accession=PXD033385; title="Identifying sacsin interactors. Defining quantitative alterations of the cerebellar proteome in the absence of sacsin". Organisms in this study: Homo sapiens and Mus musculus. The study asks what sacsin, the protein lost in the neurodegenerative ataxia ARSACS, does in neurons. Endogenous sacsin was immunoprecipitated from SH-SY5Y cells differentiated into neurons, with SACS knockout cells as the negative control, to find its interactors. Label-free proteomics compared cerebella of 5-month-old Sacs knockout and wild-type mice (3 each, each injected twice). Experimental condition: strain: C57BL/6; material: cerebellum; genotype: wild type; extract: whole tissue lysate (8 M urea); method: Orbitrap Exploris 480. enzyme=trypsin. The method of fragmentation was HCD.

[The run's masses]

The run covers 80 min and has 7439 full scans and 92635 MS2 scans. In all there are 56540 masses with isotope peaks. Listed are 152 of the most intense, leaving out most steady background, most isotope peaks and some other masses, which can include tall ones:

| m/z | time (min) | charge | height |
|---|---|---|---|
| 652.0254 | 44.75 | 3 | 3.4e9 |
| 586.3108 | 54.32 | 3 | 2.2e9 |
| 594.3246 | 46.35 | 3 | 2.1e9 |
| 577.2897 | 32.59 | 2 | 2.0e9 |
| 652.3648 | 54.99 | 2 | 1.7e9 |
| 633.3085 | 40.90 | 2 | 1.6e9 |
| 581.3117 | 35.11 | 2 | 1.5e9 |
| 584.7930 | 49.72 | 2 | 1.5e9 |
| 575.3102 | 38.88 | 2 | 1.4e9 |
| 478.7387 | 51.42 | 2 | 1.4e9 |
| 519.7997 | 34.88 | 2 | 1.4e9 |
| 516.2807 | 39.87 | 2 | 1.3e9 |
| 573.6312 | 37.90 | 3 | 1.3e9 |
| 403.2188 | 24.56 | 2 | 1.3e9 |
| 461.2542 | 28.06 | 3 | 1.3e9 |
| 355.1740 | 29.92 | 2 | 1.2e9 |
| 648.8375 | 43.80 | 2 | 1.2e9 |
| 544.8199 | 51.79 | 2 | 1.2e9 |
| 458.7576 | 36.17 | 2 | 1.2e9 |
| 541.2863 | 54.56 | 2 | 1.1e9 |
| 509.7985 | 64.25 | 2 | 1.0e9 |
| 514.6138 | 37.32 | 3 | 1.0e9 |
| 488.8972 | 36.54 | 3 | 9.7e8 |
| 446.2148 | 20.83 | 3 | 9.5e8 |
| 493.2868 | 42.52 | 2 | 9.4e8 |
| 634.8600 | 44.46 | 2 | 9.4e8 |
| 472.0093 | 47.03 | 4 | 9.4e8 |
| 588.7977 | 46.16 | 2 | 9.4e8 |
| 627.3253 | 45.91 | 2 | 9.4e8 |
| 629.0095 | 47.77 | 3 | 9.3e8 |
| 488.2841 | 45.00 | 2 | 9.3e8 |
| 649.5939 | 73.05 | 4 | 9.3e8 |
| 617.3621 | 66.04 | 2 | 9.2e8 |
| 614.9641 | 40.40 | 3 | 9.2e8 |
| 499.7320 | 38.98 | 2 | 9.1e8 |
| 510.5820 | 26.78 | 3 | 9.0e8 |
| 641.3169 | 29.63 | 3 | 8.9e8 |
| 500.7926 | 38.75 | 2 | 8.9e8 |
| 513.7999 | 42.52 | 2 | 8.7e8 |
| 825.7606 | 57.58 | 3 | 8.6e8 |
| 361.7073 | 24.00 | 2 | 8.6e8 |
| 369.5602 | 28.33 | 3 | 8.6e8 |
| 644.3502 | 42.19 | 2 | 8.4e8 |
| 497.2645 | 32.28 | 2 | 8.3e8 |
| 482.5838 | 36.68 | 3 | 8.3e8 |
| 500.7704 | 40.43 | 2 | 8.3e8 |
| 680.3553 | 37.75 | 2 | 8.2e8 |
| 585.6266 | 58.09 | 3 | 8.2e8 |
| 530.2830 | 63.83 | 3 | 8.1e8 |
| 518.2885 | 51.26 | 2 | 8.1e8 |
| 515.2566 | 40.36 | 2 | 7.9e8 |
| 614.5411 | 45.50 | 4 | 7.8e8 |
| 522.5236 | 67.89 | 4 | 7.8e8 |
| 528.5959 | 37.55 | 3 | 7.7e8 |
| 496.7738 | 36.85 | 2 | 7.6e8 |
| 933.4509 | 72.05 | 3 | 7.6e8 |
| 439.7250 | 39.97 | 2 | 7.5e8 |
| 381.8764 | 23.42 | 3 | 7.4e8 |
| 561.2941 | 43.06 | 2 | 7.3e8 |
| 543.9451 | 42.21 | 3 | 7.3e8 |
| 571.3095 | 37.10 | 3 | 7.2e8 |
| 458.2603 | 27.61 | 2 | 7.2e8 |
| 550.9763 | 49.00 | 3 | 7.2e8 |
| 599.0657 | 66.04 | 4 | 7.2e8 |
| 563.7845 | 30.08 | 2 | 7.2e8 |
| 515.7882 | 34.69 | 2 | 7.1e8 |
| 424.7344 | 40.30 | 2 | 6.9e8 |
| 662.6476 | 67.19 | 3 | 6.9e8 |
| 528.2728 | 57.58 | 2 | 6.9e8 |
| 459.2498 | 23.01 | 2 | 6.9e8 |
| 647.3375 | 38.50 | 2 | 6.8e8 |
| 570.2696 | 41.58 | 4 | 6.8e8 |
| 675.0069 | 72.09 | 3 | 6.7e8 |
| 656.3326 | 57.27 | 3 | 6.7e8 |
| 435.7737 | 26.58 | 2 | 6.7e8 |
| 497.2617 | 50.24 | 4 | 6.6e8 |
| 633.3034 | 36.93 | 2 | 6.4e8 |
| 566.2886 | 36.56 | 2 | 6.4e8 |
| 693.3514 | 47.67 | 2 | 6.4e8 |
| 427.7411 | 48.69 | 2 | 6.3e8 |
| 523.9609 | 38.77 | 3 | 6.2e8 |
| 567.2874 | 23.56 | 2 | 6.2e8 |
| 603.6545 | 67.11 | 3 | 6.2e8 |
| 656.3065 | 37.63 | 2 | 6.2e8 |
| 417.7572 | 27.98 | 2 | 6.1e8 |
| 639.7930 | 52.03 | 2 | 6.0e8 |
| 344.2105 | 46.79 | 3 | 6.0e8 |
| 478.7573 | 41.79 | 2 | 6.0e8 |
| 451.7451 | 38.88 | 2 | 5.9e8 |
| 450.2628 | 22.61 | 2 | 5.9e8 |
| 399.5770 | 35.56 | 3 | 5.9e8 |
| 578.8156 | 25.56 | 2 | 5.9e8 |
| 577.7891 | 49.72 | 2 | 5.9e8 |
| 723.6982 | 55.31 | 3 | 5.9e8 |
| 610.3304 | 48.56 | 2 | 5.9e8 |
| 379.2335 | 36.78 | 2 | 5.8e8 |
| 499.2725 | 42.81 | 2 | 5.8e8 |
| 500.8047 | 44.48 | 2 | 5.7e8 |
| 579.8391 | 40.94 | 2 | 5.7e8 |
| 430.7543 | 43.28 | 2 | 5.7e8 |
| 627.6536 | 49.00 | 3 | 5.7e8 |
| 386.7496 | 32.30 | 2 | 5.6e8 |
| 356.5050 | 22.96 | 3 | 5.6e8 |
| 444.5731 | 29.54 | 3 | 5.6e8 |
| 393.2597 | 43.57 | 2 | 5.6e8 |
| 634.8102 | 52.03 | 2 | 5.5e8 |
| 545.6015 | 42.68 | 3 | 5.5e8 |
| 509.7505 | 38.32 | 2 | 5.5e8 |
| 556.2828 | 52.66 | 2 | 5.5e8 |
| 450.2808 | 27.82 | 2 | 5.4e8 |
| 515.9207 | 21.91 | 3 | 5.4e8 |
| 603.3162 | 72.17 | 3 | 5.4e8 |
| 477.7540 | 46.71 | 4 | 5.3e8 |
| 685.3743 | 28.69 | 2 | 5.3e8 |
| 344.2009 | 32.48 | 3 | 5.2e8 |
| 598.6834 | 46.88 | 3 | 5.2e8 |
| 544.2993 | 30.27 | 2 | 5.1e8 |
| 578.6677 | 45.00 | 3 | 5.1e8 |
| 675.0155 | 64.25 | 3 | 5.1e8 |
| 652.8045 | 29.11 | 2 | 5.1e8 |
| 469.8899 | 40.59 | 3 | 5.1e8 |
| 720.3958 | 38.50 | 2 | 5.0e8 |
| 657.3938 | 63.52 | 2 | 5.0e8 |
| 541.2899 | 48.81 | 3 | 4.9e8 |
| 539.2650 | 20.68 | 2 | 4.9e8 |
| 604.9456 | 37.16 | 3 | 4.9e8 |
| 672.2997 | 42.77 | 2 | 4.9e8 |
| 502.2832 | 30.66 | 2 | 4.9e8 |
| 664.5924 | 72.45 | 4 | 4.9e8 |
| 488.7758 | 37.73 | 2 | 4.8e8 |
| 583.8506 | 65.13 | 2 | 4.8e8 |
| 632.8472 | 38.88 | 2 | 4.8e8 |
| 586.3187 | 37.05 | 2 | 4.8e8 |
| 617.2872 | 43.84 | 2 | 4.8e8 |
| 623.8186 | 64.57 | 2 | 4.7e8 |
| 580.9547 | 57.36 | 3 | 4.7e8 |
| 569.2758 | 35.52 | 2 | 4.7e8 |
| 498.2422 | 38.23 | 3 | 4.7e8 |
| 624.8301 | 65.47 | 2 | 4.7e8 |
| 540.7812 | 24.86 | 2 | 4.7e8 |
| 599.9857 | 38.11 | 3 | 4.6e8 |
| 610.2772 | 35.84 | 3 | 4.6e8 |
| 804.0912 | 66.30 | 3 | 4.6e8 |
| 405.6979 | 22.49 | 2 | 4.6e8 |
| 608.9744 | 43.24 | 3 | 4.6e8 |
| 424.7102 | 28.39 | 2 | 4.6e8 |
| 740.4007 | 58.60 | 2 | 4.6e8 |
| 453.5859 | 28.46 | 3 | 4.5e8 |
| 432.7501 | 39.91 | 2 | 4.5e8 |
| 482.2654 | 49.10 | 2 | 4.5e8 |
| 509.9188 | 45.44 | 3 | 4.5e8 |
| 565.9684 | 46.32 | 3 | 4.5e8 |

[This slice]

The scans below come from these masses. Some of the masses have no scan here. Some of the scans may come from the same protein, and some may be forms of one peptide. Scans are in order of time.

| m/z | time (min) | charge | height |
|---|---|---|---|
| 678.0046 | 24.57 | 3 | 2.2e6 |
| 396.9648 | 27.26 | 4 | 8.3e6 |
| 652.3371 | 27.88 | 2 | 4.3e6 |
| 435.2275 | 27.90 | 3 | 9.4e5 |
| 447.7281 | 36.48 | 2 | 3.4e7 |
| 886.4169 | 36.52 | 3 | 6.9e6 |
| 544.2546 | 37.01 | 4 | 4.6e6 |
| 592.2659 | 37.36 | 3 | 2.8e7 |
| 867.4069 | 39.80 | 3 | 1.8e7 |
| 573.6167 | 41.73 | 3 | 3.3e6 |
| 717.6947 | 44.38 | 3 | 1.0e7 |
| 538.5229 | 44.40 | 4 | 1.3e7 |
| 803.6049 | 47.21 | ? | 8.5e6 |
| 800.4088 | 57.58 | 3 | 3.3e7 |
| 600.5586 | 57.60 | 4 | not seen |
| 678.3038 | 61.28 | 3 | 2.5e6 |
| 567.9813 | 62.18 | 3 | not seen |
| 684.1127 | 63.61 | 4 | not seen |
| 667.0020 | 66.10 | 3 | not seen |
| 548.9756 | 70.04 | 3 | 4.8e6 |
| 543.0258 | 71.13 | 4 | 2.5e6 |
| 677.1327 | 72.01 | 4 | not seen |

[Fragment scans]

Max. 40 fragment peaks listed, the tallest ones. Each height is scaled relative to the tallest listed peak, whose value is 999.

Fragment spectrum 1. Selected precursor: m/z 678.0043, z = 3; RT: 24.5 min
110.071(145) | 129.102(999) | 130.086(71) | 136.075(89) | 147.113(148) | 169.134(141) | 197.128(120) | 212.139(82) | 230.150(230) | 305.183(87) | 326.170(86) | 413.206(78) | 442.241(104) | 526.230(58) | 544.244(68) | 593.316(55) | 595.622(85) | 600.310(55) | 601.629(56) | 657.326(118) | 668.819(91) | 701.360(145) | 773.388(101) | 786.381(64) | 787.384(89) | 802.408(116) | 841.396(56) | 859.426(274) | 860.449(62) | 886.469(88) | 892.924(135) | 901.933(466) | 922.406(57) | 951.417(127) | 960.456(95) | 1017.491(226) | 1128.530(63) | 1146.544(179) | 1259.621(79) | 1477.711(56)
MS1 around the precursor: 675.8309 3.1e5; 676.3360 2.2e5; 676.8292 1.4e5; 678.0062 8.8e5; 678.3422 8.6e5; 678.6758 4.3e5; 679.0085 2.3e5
Interpretation: TKPVESMLEGTGTTSAHGTK (almost certain, 99%)
Labelled peaks:
110.071 → Imm-H
129.102 → y1-H2O
130.086 → y1-NH3
147.113 → y1
169.134 → int. PV-CO
197.128 → int. PV
212.139 → b2-H2O
230.150 → b2
305.183 → y3
326.170 → int. PVE
413.206 → int. PVES
442.241 → y4
544.244 → int. PVESM
600.310 → y6
601.629 → y18^3
657.326 → b13-H2O^2
701.360 → y7
773.388 → b7
787.384 → b16-NH3^2
802.408 → y8
859.426 → y9
886.469 → b8
892.924 → b18^2
901.933 → y18^2
1017.491 → y11
1128.530 → y12-H2O
1146.544 → y12
1259.621 → y13
1477.711 → y15

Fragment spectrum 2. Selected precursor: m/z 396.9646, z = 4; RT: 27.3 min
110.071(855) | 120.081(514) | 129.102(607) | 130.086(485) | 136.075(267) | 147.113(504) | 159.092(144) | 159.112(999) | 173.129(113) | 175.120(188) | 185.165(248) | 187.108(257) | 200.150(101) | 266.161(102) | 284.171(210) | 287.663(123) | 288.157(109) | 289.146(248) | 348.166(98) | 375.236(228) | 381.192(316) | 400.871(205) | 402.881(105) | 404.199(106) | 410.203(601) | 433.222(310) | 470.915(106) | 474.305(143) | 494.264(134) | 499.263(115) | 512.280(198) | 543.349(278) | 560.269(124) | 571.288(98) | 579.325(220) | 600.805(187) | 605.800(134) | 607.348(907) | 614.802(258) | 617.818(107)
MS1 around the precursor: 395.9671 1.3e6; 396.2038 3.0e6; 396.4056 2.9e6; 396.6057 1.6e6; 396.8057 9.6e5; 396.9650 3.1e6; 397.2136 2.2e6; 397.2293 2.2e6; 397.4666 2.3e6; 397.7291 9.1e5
Interpretation: HRAPN[+0.9840]GGFFRSPIK (less likely, 35%) or none of these (more likely than not, 65%)
Labelled peaks:
110.071 → Imm-H
120.081 → Imm-F
129.102 → y1-H2O
130.086 → y1-NH3
147.113 → y1
289.146 → b5^2
381.192 → b10^3
410.203 → b11^3
571.288 → b10^2
605.800 → b11-H2O^2
614.802 → b11^2

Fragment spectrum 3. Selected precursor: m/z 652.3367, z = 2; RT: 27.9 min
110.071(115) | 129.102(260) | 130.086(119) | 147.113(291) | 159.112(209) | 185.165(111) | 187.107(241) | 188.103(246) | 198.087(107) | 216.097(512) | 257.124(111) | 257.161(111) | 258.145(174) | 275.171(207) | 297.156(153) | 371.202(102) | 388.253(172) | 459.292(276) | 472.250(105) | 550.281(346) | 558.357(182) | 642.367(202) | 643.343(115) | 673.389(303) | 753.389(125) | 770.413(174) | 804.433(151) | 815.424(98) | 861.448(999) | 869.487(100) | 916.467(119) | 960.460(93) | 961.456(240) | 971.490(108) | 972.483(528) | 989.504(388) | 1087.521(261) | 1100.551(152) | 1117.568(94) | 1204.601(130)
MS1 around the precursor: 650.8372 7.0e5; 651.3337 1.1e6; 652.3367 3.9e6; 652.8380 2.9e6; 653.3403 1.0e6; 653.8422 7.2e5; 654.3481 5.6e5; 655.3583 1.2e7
Interpretation: VSQQGMDVALQK (almost certain, 99%)
Labelled peaks:
129.102 → y1-H2O
130.086 → y1-NH3
147.113 → y1
159.112 → a2
187.107 → b2
188.103 → int. SQ-CO
198.087 → int. SQ-H2O
216.097 → int. SQ
257.124 → int. QQ
257.161 → y2-H2O
258.145 → y2-NH3
275.171 → y2
297.156 → b3-H2O
388.253 → y3
459.292 → y4
550.281 → y10-H2O^2
558.357 → y5
673.389 → y6
804.433 → y7
861.448 → y8
971.490 → y9-H2O
972.483 → y9-NH3
989.504 → y9
1100.551 → y10-NH3
1117.568 → y10
1204.601 → y11

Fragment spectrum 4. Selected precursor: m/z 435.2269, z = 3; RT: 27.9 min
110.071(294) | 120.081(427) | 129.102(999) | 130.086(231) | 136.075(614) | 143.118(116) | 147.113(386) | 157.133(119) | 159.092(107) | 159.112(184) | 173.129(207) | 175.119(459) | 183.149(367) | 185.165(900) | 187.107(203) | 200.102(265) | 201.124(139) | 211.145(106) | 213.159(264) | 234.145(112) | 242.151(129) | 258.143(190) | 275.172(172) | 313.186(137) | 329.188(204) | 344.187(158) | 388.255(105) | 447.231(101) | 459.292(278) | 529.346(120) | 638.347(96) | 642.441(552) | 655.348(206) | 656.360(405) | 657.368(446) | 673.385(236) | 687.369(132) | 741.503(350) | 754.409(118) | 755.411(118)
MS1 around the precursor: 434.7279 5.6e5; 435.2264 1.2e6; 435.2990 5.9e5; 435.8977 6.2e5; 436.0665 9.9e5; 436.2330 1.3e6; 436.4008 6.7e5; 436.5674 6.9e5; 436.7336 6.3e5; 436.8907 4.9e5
The same neutral mass as scan 3, at another charge and at about the same time. Recurring here: scan 3's b2, y1, y2, y3, y4 and y6.
Interpretation: VSQQGMDVALQK (almost certain, 99%)
Labelled peaks:
129.102 → y1-H2O
130.086 → y1-NH3
147.113 → y1
159.112 → a2
187.107 → b2
258.143 → y2-NH3
275.172 → y2
313.186 → int. ALQ
388.255 → y3
459.292 → y4
656.360 → y6-NH3
673.385 → y6

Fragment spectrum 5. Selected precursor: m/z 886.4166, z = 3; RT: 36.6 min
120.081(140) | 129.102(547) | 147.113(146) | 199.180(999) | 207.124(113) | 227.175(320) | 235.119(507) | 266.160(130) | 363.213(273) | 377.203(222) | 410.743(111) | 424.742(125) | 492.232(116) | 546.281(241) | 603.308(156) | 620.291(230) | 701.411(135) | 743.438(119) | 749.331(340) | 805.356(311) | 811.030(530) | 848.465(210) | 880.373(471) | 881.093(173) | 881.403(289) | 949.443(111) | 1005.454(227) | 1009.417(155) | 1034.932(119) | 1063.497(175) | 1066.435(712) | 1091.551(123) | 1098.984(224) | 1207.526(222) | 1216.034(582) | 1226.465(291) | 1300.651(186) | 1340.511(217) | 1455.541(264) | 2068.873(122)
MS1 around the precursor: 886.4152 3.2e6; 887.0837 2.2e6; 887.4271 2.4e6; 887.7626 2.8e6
Interpretation: LLPHKPQLFQDNC[+57.0215]GEMEQDTEK (almost certain, 99%)
Labelled peaks:
120.081 → Imm-F
129.102 → y1-H2O
147.113 → y1
199.180 → a2
207.124 → int. PH-CO
227.175 → b2
235.119 → int. PH
266.160 → int. HK
363.213 → int. PHK
377.203 → y3
492.232 → y4
620.291 → y5
701.411 → int. PHKPQL
749.331 → y6
811.030 → y20^3
880.373 → y7
1009.417 → y8
1034.932 → y17^2
1066.435 → y9
1098.984 → y18^2
1207.526 → y20-NH3^2
1216.034 → y20^2
1226.465 → y10
1340.511 → y11
1455.541 → y12
2068.873 → y17

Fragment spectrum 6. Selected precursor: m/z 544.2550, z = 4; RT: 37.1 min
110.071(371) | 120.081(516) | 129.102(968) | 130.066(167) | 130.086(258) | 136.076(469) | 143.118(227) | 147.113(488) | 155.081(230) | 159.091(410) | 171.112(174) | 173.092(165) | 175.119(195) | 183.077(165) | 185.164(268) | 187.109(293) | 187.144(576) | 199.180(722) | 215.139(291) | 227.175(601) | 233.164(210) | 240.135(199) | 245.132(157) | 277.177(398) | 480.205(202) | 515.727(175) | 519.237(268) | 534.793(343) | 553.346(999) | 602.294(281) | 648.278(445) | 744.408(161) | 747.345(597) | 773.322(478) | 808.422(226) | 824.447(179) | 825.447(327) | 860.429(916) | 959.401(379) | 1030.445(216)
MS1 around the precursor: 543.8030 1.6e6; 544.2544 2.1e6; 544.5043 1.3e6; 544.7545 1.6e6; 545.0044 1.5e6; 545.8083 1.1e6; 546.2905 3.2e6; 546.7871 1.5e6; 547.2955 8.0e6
Interpretation: EAQKYPNAELAWCQEEHK (about even, 60%) or none of these (about even, 40%)
Labelled peaks:
110.071 → Imm-H
129.102 → y1-H2O
130.086 → y1-NH3
136.076 → Imm-Y
147.113 → y1
159.091 → Imm-W
173.092 → a2
183.077 → b2-H2O
480.205 → y7^2
515.727 → y8^2
602.294 → b5-H2O
773.322 → y6
959.401 → y7
1030.445 → y8

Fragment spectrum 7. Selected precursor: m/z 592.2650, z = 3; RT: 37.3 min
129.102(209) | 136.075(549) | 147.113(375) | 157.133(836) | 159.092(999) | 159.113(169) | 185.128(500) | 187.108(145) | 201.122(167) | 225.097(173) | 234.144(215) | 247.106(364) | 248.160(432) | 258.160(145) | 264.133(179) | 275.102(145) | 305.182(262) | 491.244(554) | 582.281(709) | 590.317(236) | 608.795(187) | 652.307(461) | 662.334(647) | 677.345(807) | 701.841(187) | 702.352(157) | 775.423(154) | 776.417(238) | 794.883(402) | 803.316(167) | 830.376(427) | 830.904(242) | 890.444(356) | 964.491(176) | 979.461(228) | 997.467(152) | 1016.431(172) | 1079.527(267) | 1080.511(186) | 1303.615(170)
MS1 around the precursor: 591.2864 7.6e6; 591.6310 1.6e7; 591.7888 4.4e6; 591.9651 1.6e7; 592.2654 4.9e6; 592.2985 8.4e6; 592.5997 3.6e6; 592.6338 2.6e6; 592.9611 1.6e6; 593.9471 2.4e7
Interpretation: YPNAELAWC[+57.0215]QEEHK (about even, 60%) or none of these (about even, 40%)
Labelled peaks:
129.102 → y1-H2O
136.075 → Imm-Y
147.113 → y1
159.092 → Imm-W
652.307 → y5-H2O
1016.431 → y7

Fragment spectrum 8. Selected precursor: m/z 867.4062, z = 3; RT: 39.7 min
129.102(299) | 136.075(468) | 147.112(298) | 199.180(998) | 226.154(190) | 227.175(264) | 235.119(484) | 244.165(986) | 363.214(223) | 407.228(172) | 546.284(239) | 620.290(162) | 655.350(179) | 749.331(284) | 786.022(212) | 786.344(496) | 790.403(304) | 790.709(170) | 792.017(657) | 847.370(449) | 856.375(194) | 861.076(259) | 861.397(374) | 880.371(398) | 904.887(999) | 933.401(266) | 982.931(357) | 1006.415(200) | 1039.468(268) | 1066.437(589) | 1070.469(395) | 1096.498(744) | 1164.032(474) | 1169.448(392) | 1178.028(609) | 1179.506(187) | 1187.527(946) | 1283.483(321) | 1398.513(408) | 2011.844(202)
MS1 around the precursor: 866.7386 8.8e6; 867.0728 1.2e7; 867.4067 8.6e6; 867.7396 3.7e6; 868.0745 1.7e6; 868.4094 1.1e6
Against scan 5, this peptide measures about 57.03 Da lighter. Shared peaks include that scan's b2, y1, y5, y6, y7 and y9. Moved by the same mass, divided by the ion's charge: scan 5's y10 to 1169.448, y11 to 1283.483, y12 to 1398.513, y17 to 2011.844, y17^2 to 1006.415.
Interpretation: LLPHKPQLFQDNCGEMEQDTEK (almost certain, 99%)
Labelled peaks:
129.102 → y1-H2O
147.112 → y1
199.180 → a2
227.175 → b2
363.214 → int. PHK
620.290 → y5
749.331 → y6
792.017 → y20^3
861.397 → precursor-H2O^3
880.371 → y7
1006.415 → y17^2
1066.437 → y9
1070.469 → y18^2
1169.448 → y10
1187.527 → y20^2
1283.483 → y11
1398.513 → y12
2011.844 → y17

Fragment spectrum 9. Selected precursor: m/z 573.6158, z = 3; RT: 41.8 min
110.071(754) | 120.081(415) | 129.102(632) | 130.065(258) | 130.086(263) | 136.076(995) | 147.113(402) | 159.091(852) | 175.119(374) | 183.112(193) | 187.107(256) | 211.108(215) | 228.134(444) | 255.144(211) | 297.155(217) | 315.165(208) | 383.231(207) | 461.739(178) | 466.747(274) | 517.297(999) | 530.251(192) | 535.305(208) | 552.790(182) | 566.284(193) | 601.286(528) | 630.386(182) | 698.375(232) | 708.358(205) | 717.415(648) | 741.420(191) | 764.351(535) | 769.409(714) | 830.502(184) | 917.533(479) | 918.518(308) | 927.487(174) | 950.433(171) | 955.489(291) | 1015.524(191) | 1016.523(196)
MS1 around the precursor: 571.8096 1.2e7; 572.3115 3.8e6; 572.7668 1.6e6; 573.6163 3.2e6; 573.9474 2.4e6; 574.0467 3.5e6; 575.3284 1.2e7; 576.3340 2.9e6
Interpretation: RVQWGAAWYAMHSR (highly likely, 90%)
Labelled peaks:
110.071 → Imm-H
120.081 → b2-NH3^2
136.076 → Imm-Y
159.091 → Imm-W
175.119 → y1
228.134 → int. VQ
530.251 → y4
601.286 → y5
698.375 → b6
741.420 → a7
764.351 → y6
769.409 → b7
950.433 → y7
955.489 → b8

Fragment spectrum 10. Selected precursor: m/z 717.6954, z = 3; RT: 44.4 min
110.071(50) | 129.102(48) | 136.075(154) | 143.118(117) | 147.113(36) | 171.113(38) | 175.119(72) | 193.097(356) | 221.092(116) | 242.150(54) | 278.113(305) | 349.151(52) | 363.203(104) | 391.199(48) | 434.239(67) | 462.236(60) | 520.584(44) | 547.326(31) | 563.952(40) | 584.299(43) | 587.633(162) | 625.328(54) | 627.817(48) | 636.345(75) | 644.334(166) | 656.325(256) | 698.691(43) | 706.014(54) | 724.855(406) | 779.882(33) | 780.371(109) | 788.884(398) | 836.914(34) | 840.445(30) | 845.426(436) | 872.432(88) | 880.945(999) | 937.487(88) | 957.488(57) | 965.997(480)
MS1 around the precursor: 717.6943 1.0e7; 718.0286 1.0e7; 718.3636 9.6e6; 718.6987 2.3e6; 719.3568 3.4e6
Interpretation: GYGIALQHGSPYRDVFSQR (almost certain, 99%)
Labelled peaks:
110.071 → Imm-H
136.075 → Imm-Y
143.118 → int. GI-CO
171.113 → int. GI
175.119 → y1
193.097 → a2
221.092 → b2
242.150 → int. LQ
278.113 → b3
363.203 → a4
391.199 → b4
434.239 → a5
462.236 → b5
584.299 → y9^2
625.328 → y16^3
627.817 → y10^2
636.345 → y5
644.334 → y17^3
656.325 → y11^2
698.691 → y18^3
724.855 → y12^2
779.882 → y13-H2O^2
780.371 → y13-NH3^2
788.884 → y13^2
836.914 → y14-NH3^2
845.426 → y14^2
872.432 → b16-H2O^2
880.945 → y15^2
937.487 → y16^2
957.488 → y17-NH3^2
965.997 → y17^2

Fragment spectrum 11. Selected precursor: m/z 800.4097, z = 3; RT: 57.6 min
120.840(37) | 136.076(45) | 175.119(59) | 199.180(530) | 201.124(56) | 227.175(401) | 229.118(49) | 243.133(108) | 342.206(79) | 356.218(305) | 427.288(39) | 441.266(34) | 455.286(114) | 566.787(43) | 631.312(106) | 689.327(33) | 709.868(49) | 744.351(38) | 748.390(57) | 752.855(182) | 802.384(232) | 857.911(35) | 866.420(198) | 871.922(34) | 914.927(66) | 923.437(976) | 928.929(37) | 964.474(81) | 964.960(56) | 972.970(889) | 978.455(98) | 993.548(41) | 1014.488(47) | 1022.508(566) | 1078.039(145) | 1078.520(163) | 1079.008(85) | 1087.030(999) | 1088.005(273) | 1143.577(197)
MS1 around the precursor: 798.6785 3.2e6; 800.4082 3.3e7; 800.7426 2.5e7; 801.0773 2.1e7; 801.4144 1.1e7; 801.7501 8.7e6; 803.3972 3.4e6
Interpretation: ILEVVNQVQDEERSLQSQER (almost certain, 99%)
Labelled peaks:
175.119 → y1
199.180 → a2
201.124 → int. SL
227.175 → b2
229.118 → int. EV
243.133 → int. LE
356.218 → b3
455.286 → b4
566.787 → y9^2
631.312 → y10^2
752.855 → y12^2
802.384 → y13^2
857.911 → y14-NH3^2
866.420 → y14^2
914.927 → y15-NH3^2
923.437 → y15^2
972.970 → y16^2
1022.508 → y17^2
1078.520 → y18-NH3^2
1087.030 → y18^2
1143.577 → y19^2

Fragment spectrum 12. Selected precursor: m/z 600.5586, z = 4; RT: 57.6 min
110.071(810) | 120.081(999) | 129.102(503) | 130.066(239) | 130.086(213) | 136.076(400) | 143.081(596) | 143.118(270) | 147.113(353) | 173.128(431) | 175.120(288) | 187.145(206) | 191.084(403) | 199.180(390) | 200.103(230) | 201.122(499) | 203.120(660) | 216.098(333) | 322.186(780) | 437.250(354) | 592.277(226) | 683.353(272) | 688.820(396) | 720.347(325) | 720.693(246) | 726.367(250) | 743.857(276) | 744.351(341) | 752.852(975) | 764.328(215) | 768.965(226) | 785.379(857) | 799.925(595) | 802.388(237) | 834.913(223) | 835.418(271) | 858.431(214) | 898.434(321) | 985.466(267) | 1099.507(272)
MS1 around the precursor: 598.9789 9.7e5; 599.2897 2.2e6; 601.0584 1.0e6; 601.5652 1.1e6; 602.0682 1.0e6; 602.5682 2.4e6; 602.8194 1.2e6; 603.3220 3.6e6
The same neutral mass as scan 11, in a different charge state and at about the same time. Recurring here: that scan's y1, y12^2 and y13^2.
Interpretation: ILEVVNQVQDEERSLQSQER (about even, 60%) or none of these (about even, 40%)
Labelled peaks:
175.120 → y1
199.180 → a2
688.820 → y11^2
743.857 → y12-H2O^2
744.351 → y12-NH3^2
752.852 → y12^2
802.388 → y13^2

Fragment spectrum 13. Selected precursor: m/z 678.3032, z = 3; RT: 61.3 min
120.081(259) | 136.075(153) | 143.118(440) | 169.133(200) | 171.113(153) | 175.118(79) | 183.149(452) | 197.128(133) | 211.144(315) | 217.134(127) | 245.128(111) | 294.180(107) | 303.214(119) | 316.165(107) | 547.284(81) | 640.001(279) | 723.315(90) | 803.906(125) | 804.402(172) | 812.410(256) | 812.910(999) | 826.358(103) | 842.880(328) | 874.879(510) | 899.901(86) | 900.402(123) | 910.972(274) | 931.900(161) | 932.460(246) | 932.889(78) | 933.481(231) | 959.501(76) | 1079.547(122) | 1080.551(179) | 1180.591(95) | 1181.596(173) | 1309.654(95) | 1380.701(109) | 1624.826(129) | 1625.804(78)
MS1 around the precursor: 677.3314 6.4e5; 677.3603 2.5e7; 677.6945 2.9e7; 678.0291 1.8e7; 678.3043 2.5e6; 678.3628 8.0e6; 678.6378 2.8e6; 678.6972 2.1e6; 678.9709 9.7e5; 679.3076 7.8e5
Interpretation: GLNPFERDSMYSQM[+15.9949]WR (more likely than not, 80%) or GLNPFERDSM[+15.9949]YSQMWR (less likely, 5%)
Labelled peaks, taking the likeliest candidate:
120.081 → Imm-F
136.075 → Imm-Y
143.118 → a2
171.113 → b2
175.118 → y1
826.358 → y12^2
842.880 → y13-CH4SO^2
874.879 → y13^2
899.901 → y14-CH4SO^2
900.402 → y14-CH4SO^2 iso1
931.900 → y14^2

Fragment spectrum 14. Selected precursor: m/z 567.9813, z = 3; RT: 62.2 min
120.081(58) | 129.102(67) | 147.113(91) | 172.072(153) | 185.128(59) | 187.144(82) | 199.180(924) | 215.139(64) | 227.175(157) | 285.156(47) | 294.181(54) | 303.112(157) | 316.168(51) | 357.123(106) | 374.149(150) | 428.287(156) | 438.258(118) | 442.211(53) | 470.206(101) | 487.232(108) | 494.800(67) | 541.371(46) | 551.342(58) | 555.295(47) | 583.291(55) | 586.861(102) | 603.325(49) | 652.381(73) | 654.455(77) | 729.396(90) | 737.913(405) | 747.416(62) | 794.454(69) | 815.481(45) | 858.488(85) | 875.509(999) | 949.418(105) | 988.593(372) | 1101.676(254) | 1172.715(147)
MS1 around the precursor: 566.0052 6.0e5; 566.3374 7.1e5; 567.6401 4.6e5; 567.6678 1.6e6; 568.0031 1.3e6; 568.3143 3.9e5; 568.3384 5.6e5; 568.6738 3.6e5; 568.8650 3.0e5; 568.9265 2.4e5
Interpretation: RFGLEGC[+57.0215]EVLIPALK (highly likely, 90%)
Labelled peaks:
120.081 → Imm-F
129.102 → y1-H2O
147.113 → y1
428.287 → y4
541.371 → y5
603.325 → b5
654.455 → y6
949.418 → b8
Likely co-fragmented peptide: LIGNMALLPIRSQFK (3+), giving b2 227.175, y2 294.181, y7 875.509, y8 988.593, y9 1101.676, y10 1172.715

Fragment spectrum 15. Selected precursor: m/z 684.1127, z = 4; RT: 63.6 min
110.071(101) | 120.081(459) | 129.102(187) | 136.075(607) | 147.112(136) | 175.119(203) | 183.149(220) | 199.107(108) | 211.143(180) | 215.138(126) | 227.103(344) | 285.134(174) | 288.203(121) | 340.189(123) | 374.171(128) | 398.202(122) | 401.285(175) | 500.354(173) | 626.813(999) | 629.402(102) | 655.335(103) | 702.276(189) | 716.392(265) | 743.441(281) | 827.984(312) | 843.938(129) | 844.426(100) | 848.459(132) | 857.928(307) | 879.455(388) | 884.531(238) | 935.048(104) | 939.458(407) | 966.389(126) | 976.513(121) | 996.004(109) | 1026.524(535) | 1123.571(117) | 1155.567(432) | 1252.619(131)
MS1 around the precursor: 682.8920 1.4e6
Interpretation: SNRNDDYTLSVRPPVYLNEVILR (almost certain, 99%)
Labelled peaks:
136.075 → Imm-Y
175.119 → y1
288.203 → y2
401.285 → y3
500.354 → y4
629.402 → y5
702.276 → b6
716.392 → y18^3
743.441 → y6
827.984 → y14^2
857.928 → b15^2
884.531 → y15^2
935.048 → y16^2
939.458 → b16^2
966.389 → b8
996.004 → b17^2

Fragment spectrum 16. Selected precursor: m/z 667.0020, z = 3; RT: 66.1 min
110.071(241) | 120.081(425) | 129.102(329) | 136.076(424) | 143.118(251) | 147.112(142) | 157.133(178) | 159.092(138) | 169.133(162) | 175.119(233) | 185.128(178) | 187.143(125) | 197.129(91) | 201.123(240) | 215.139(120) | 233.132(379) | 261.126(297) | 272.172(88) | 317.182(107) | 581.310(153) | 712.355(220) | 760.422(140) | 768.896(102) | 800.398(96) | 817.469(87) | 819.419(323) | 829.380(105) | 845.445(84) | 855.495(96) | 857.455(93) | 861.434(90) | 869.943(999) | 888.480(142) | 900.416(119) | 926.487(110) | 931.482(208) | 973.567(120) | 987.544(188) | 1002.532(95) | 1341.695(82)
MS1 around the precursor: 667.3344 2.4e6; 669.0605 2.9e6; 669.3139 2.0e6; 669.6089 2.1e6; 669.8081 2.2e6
Interpretation: M[+15.9949]ITTLFDTMRIEELNR (highly likely, 90%)
Labelled peaks:
120.081 → Imm-F
175.119 → y1
187.143 → int. IT-CO
197.129 → b2-CH4SO
215.139 → int. IT
233.132 → a2
261.126 → b2
581.310 → y9^2
712.355 → y11^2
768.896 → y12^2
819.419 → y13^2
861.434 → y14-NH3^2
869.943 → y14^2
926.487 → y15^2

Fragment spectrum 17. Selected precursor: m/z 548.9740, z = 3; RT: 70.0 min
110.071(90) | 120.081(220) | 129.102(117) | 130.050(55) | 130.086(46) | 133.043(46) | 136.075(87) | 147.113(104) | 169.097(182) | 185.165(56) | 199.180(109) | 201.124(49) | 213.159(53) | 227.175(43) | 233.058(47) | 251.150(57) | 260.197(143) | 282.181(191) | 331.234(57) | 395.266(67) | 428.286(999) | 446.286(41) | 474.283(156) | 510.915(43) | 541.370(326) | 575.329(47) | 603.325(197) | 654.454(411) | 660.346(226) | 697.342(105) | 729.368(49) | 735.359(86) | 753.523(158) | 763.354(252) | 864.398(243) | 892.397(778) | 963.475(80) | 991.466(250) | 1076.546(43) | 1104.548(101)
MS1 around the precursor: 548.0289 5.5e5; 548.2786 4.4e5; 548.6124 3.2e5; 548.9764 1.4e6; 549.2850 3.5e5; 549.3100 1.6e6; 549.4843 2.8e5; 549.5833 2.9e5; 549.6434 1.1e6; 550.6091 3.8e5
Against scan 14, this peptide measures about 57.02 Da lighter. Recurring here: scan 14's b5, y1, y4, y5 and y6. Shifted by that mass: scan 14's b8 to 892.397.
Interpretation: RFGLEGCEVLIPALK (almost certain, 99%)
Labelled peaks:
120.081 → Imm-F
129.102 → y1-H2O
130.086 → y1-NH3
147.113 → y1
169.097 → int. PA
185.165 → int. VL-CO
199.180 → int. LI-CO
213.159 → int. VL
227.175 → int. LI
233.058 → int. CE
260.197 → y2
282.181 → int. IPA
331.234 → y3
395.266 → int. LIPA
428.286 → y4
446.286 → a4
474.283 → b4
541.370 → y5
575.329 → a5
603.325 → b5
654.454 → y6
660.346 → b6
735.359 → a7
753.523 → y7
763.354 → b7
864.398 → a8
892.397 → b8
963.475 → a9
991.466 → b9
1104.548 → b10

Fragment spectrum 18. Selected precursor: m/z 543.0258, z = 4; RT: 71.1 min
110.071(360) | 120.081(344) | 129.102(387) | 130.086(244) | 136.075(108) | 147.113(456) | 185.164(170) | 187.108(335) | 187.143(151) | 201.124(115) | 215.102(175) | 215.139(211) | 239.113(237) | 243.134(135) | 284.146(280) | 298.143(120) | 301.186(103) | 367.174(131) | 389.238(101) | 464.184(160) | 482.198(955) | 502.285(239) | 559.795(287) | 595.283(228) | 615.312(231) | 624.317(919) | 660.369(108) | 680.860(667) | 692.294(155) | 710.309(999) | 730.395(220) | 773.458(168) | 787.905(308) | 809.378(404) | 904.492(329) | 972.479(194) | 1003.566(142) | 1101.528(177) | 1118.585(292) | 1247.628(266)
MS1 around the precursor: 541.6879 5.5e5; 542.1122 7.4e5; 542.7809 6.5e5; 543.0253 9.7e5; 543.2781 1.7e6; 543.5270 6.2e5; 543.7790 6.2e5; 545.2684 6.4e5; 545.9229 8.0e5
Interpretation: HTQDIDVIEDVMLRDLEK (almost certain, 99%)
Labelled peaks:
110.071 → Imm-H
129.102 → y1-H2O
130.086 → y1-NH3
147.113 → y1
187.108 → int. DV-CO
215.102 → int. DV
215.139 → int. IE-CO
239.113 → b2
243.134 → int. IE
298.143 → b5^2
367.174 → b3
389.238 → y3
464.184 → b4-H2O
482.198 → b4
502.285 → y8^2
559.795 → y9^2
595.283 → b5
615.312 → y10-H2O^2
624.317 → y10^2
660.369 → y5
680.860 → y11^2
692.294 → b6-H2O
710.309 → b6
730.395 → y12^2
773.458 → y6
787.905 → y13^2
809.378 → b7
904.492 → y7
1003.566 → y8
1118.585 → y9
1247.628 → y10

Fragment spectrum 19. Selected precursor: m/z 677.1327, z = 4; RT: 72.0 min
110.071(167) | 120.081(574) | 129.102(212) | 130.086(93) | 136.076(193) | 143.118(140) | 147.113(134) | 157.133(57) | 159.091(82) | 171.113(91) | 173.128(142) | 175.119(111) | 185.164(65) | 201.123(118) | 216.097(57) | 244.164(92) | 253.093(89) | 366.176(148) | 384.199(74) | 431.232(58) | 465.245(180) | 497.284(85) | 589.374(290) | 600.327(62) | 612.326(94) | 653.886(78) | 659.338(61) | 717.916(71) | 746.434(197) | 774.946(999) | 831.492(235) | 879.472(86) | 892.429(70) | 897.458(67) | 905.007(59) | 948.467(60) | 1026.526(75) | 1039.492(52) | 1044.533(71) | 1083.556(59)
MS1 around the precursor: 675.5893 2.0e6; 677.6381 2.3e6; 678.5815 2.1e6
Interpretation: VFHLPTTTFIGGQEPALPLREIIR (highly likely, 90%)
Labelled peaks:
110.071 → Imm-H
120.081 → Imm-F
143.118 → int. IG-CO
171.113 → int. IG
175.119 → y1
384.199 → b3
497.284 → b4
589.374 → y10^2
653.886 → y11^2
717.916 → y12^2
746.434 → y13^2
774.946 → y14^2
831.492 → y15^2
879.472 → b8-H2O
905.007 → y16^2
1026.526 → b9-H2O
1044.533 → b9

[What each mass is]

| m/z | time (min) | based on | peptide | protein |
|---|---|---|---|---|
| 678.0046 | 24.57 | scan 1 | TKPVESMLEGTGTTSAHGTK | Slc7a14 |
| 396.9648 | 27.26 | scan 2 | HRAPN[+0.9840]GGFFRSPIK (only a guess) | Grid2, if the peptide is right |
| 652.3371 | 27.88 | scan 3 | VSQQGMDVALQK | Grid2 |
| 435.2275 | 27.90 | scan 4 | VSQQGMDVALQK | Grid2 |
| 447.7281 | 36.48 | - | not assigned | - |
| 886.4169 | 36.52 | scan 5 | LLPHKPQLFQDNC[+57.0215]GEMEQDTEK | Endod1 |
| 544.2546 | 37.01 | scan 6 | EAQKYPNAELAWCQEEHK (uncertain) | Ogdh, if the peptide is right |
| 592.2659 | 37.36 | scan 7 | YPNAELAWC[+57.0215]QEEHK (uncertain) | Ogdh, if the peptide is right |
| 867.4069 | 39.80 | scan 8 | LLPHKPQLFQDNCGEMEQDTEK | Endod1 |
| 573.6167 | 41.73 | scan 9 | RVQWGAAWYAMHSR | Slc7a14 |
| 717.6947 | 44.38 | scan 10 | GYGIALQHGSPYRDVFSQR | Grid2 |
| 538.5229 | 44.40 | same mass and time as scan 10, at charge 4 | GYGIALQHGSPYRDVFSQR | Grid2 |
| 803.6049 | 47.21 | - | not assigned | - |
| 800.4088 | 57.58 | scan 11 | ILEVVNQVQDEERSLQSQER | Endod1 |
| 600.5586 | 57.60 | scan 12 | ILEVVNQVQDEERSLQSQER (uncertain) | Endod1, if the peptide is right |
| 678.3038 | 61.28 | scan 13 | GLNPFERDSMYSQM[+15.9949]WR (site uncertain) | Grid2 |
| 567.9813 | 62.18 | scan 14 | RFGLEGC[+57.0215]EVLIPALK | Ogdh |
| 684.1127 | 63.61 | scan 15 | SNRNDDYTLSVRPPVYLNEVILR | Grid2 |
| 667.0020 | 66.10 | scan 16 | M[+15.9949]ITTLFDTMRIEELNR | Grid2 |
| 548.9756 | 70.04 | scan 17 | RFGLEGCEVLIPALK | Ogdh |
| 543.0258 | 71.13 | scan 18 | HTQDIDVIEDVMLRDLEK | Endod1 |
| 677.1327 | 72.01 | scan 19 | VFHLPTTTFIGGQEPALPLREIIR | Ogdh |

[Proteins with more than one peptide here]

- Scans 1 and 9: 2 peptides of Solute carrier family 7 member 14 (Slc7a14, Q8BXR1). These scans cover residues 12-25 and 29-48 of its 771 residues.
- Scans 3, 4, 10, 13, 15 and 16: 5 peptides of Glutamate receptor ionotropic, delta-2 (Grid2, Q61625). These scans cover residues 136-158, 188-199, 207-222, 695-710 and 769-787 of its 1007 residues. Scan 2 may belong here too.
- Scans 5, 8, 11 and 18: 3 peptides of Endonuclease domain-containing 1 protein (Endod1, Q8C522). These scans cover residues 239-278 and 282-301 of its 501 residues. Scan 12 may belong here too.
- Scans 14, 17 and 19: 2 peptides of 2-oxoglutarate dehydrogenase complex component E1 (Ogdh, Q60597). These scans cover residues 185-208 and 277-291 of its 1023 residues. Scans 6 and 7 may belong here too.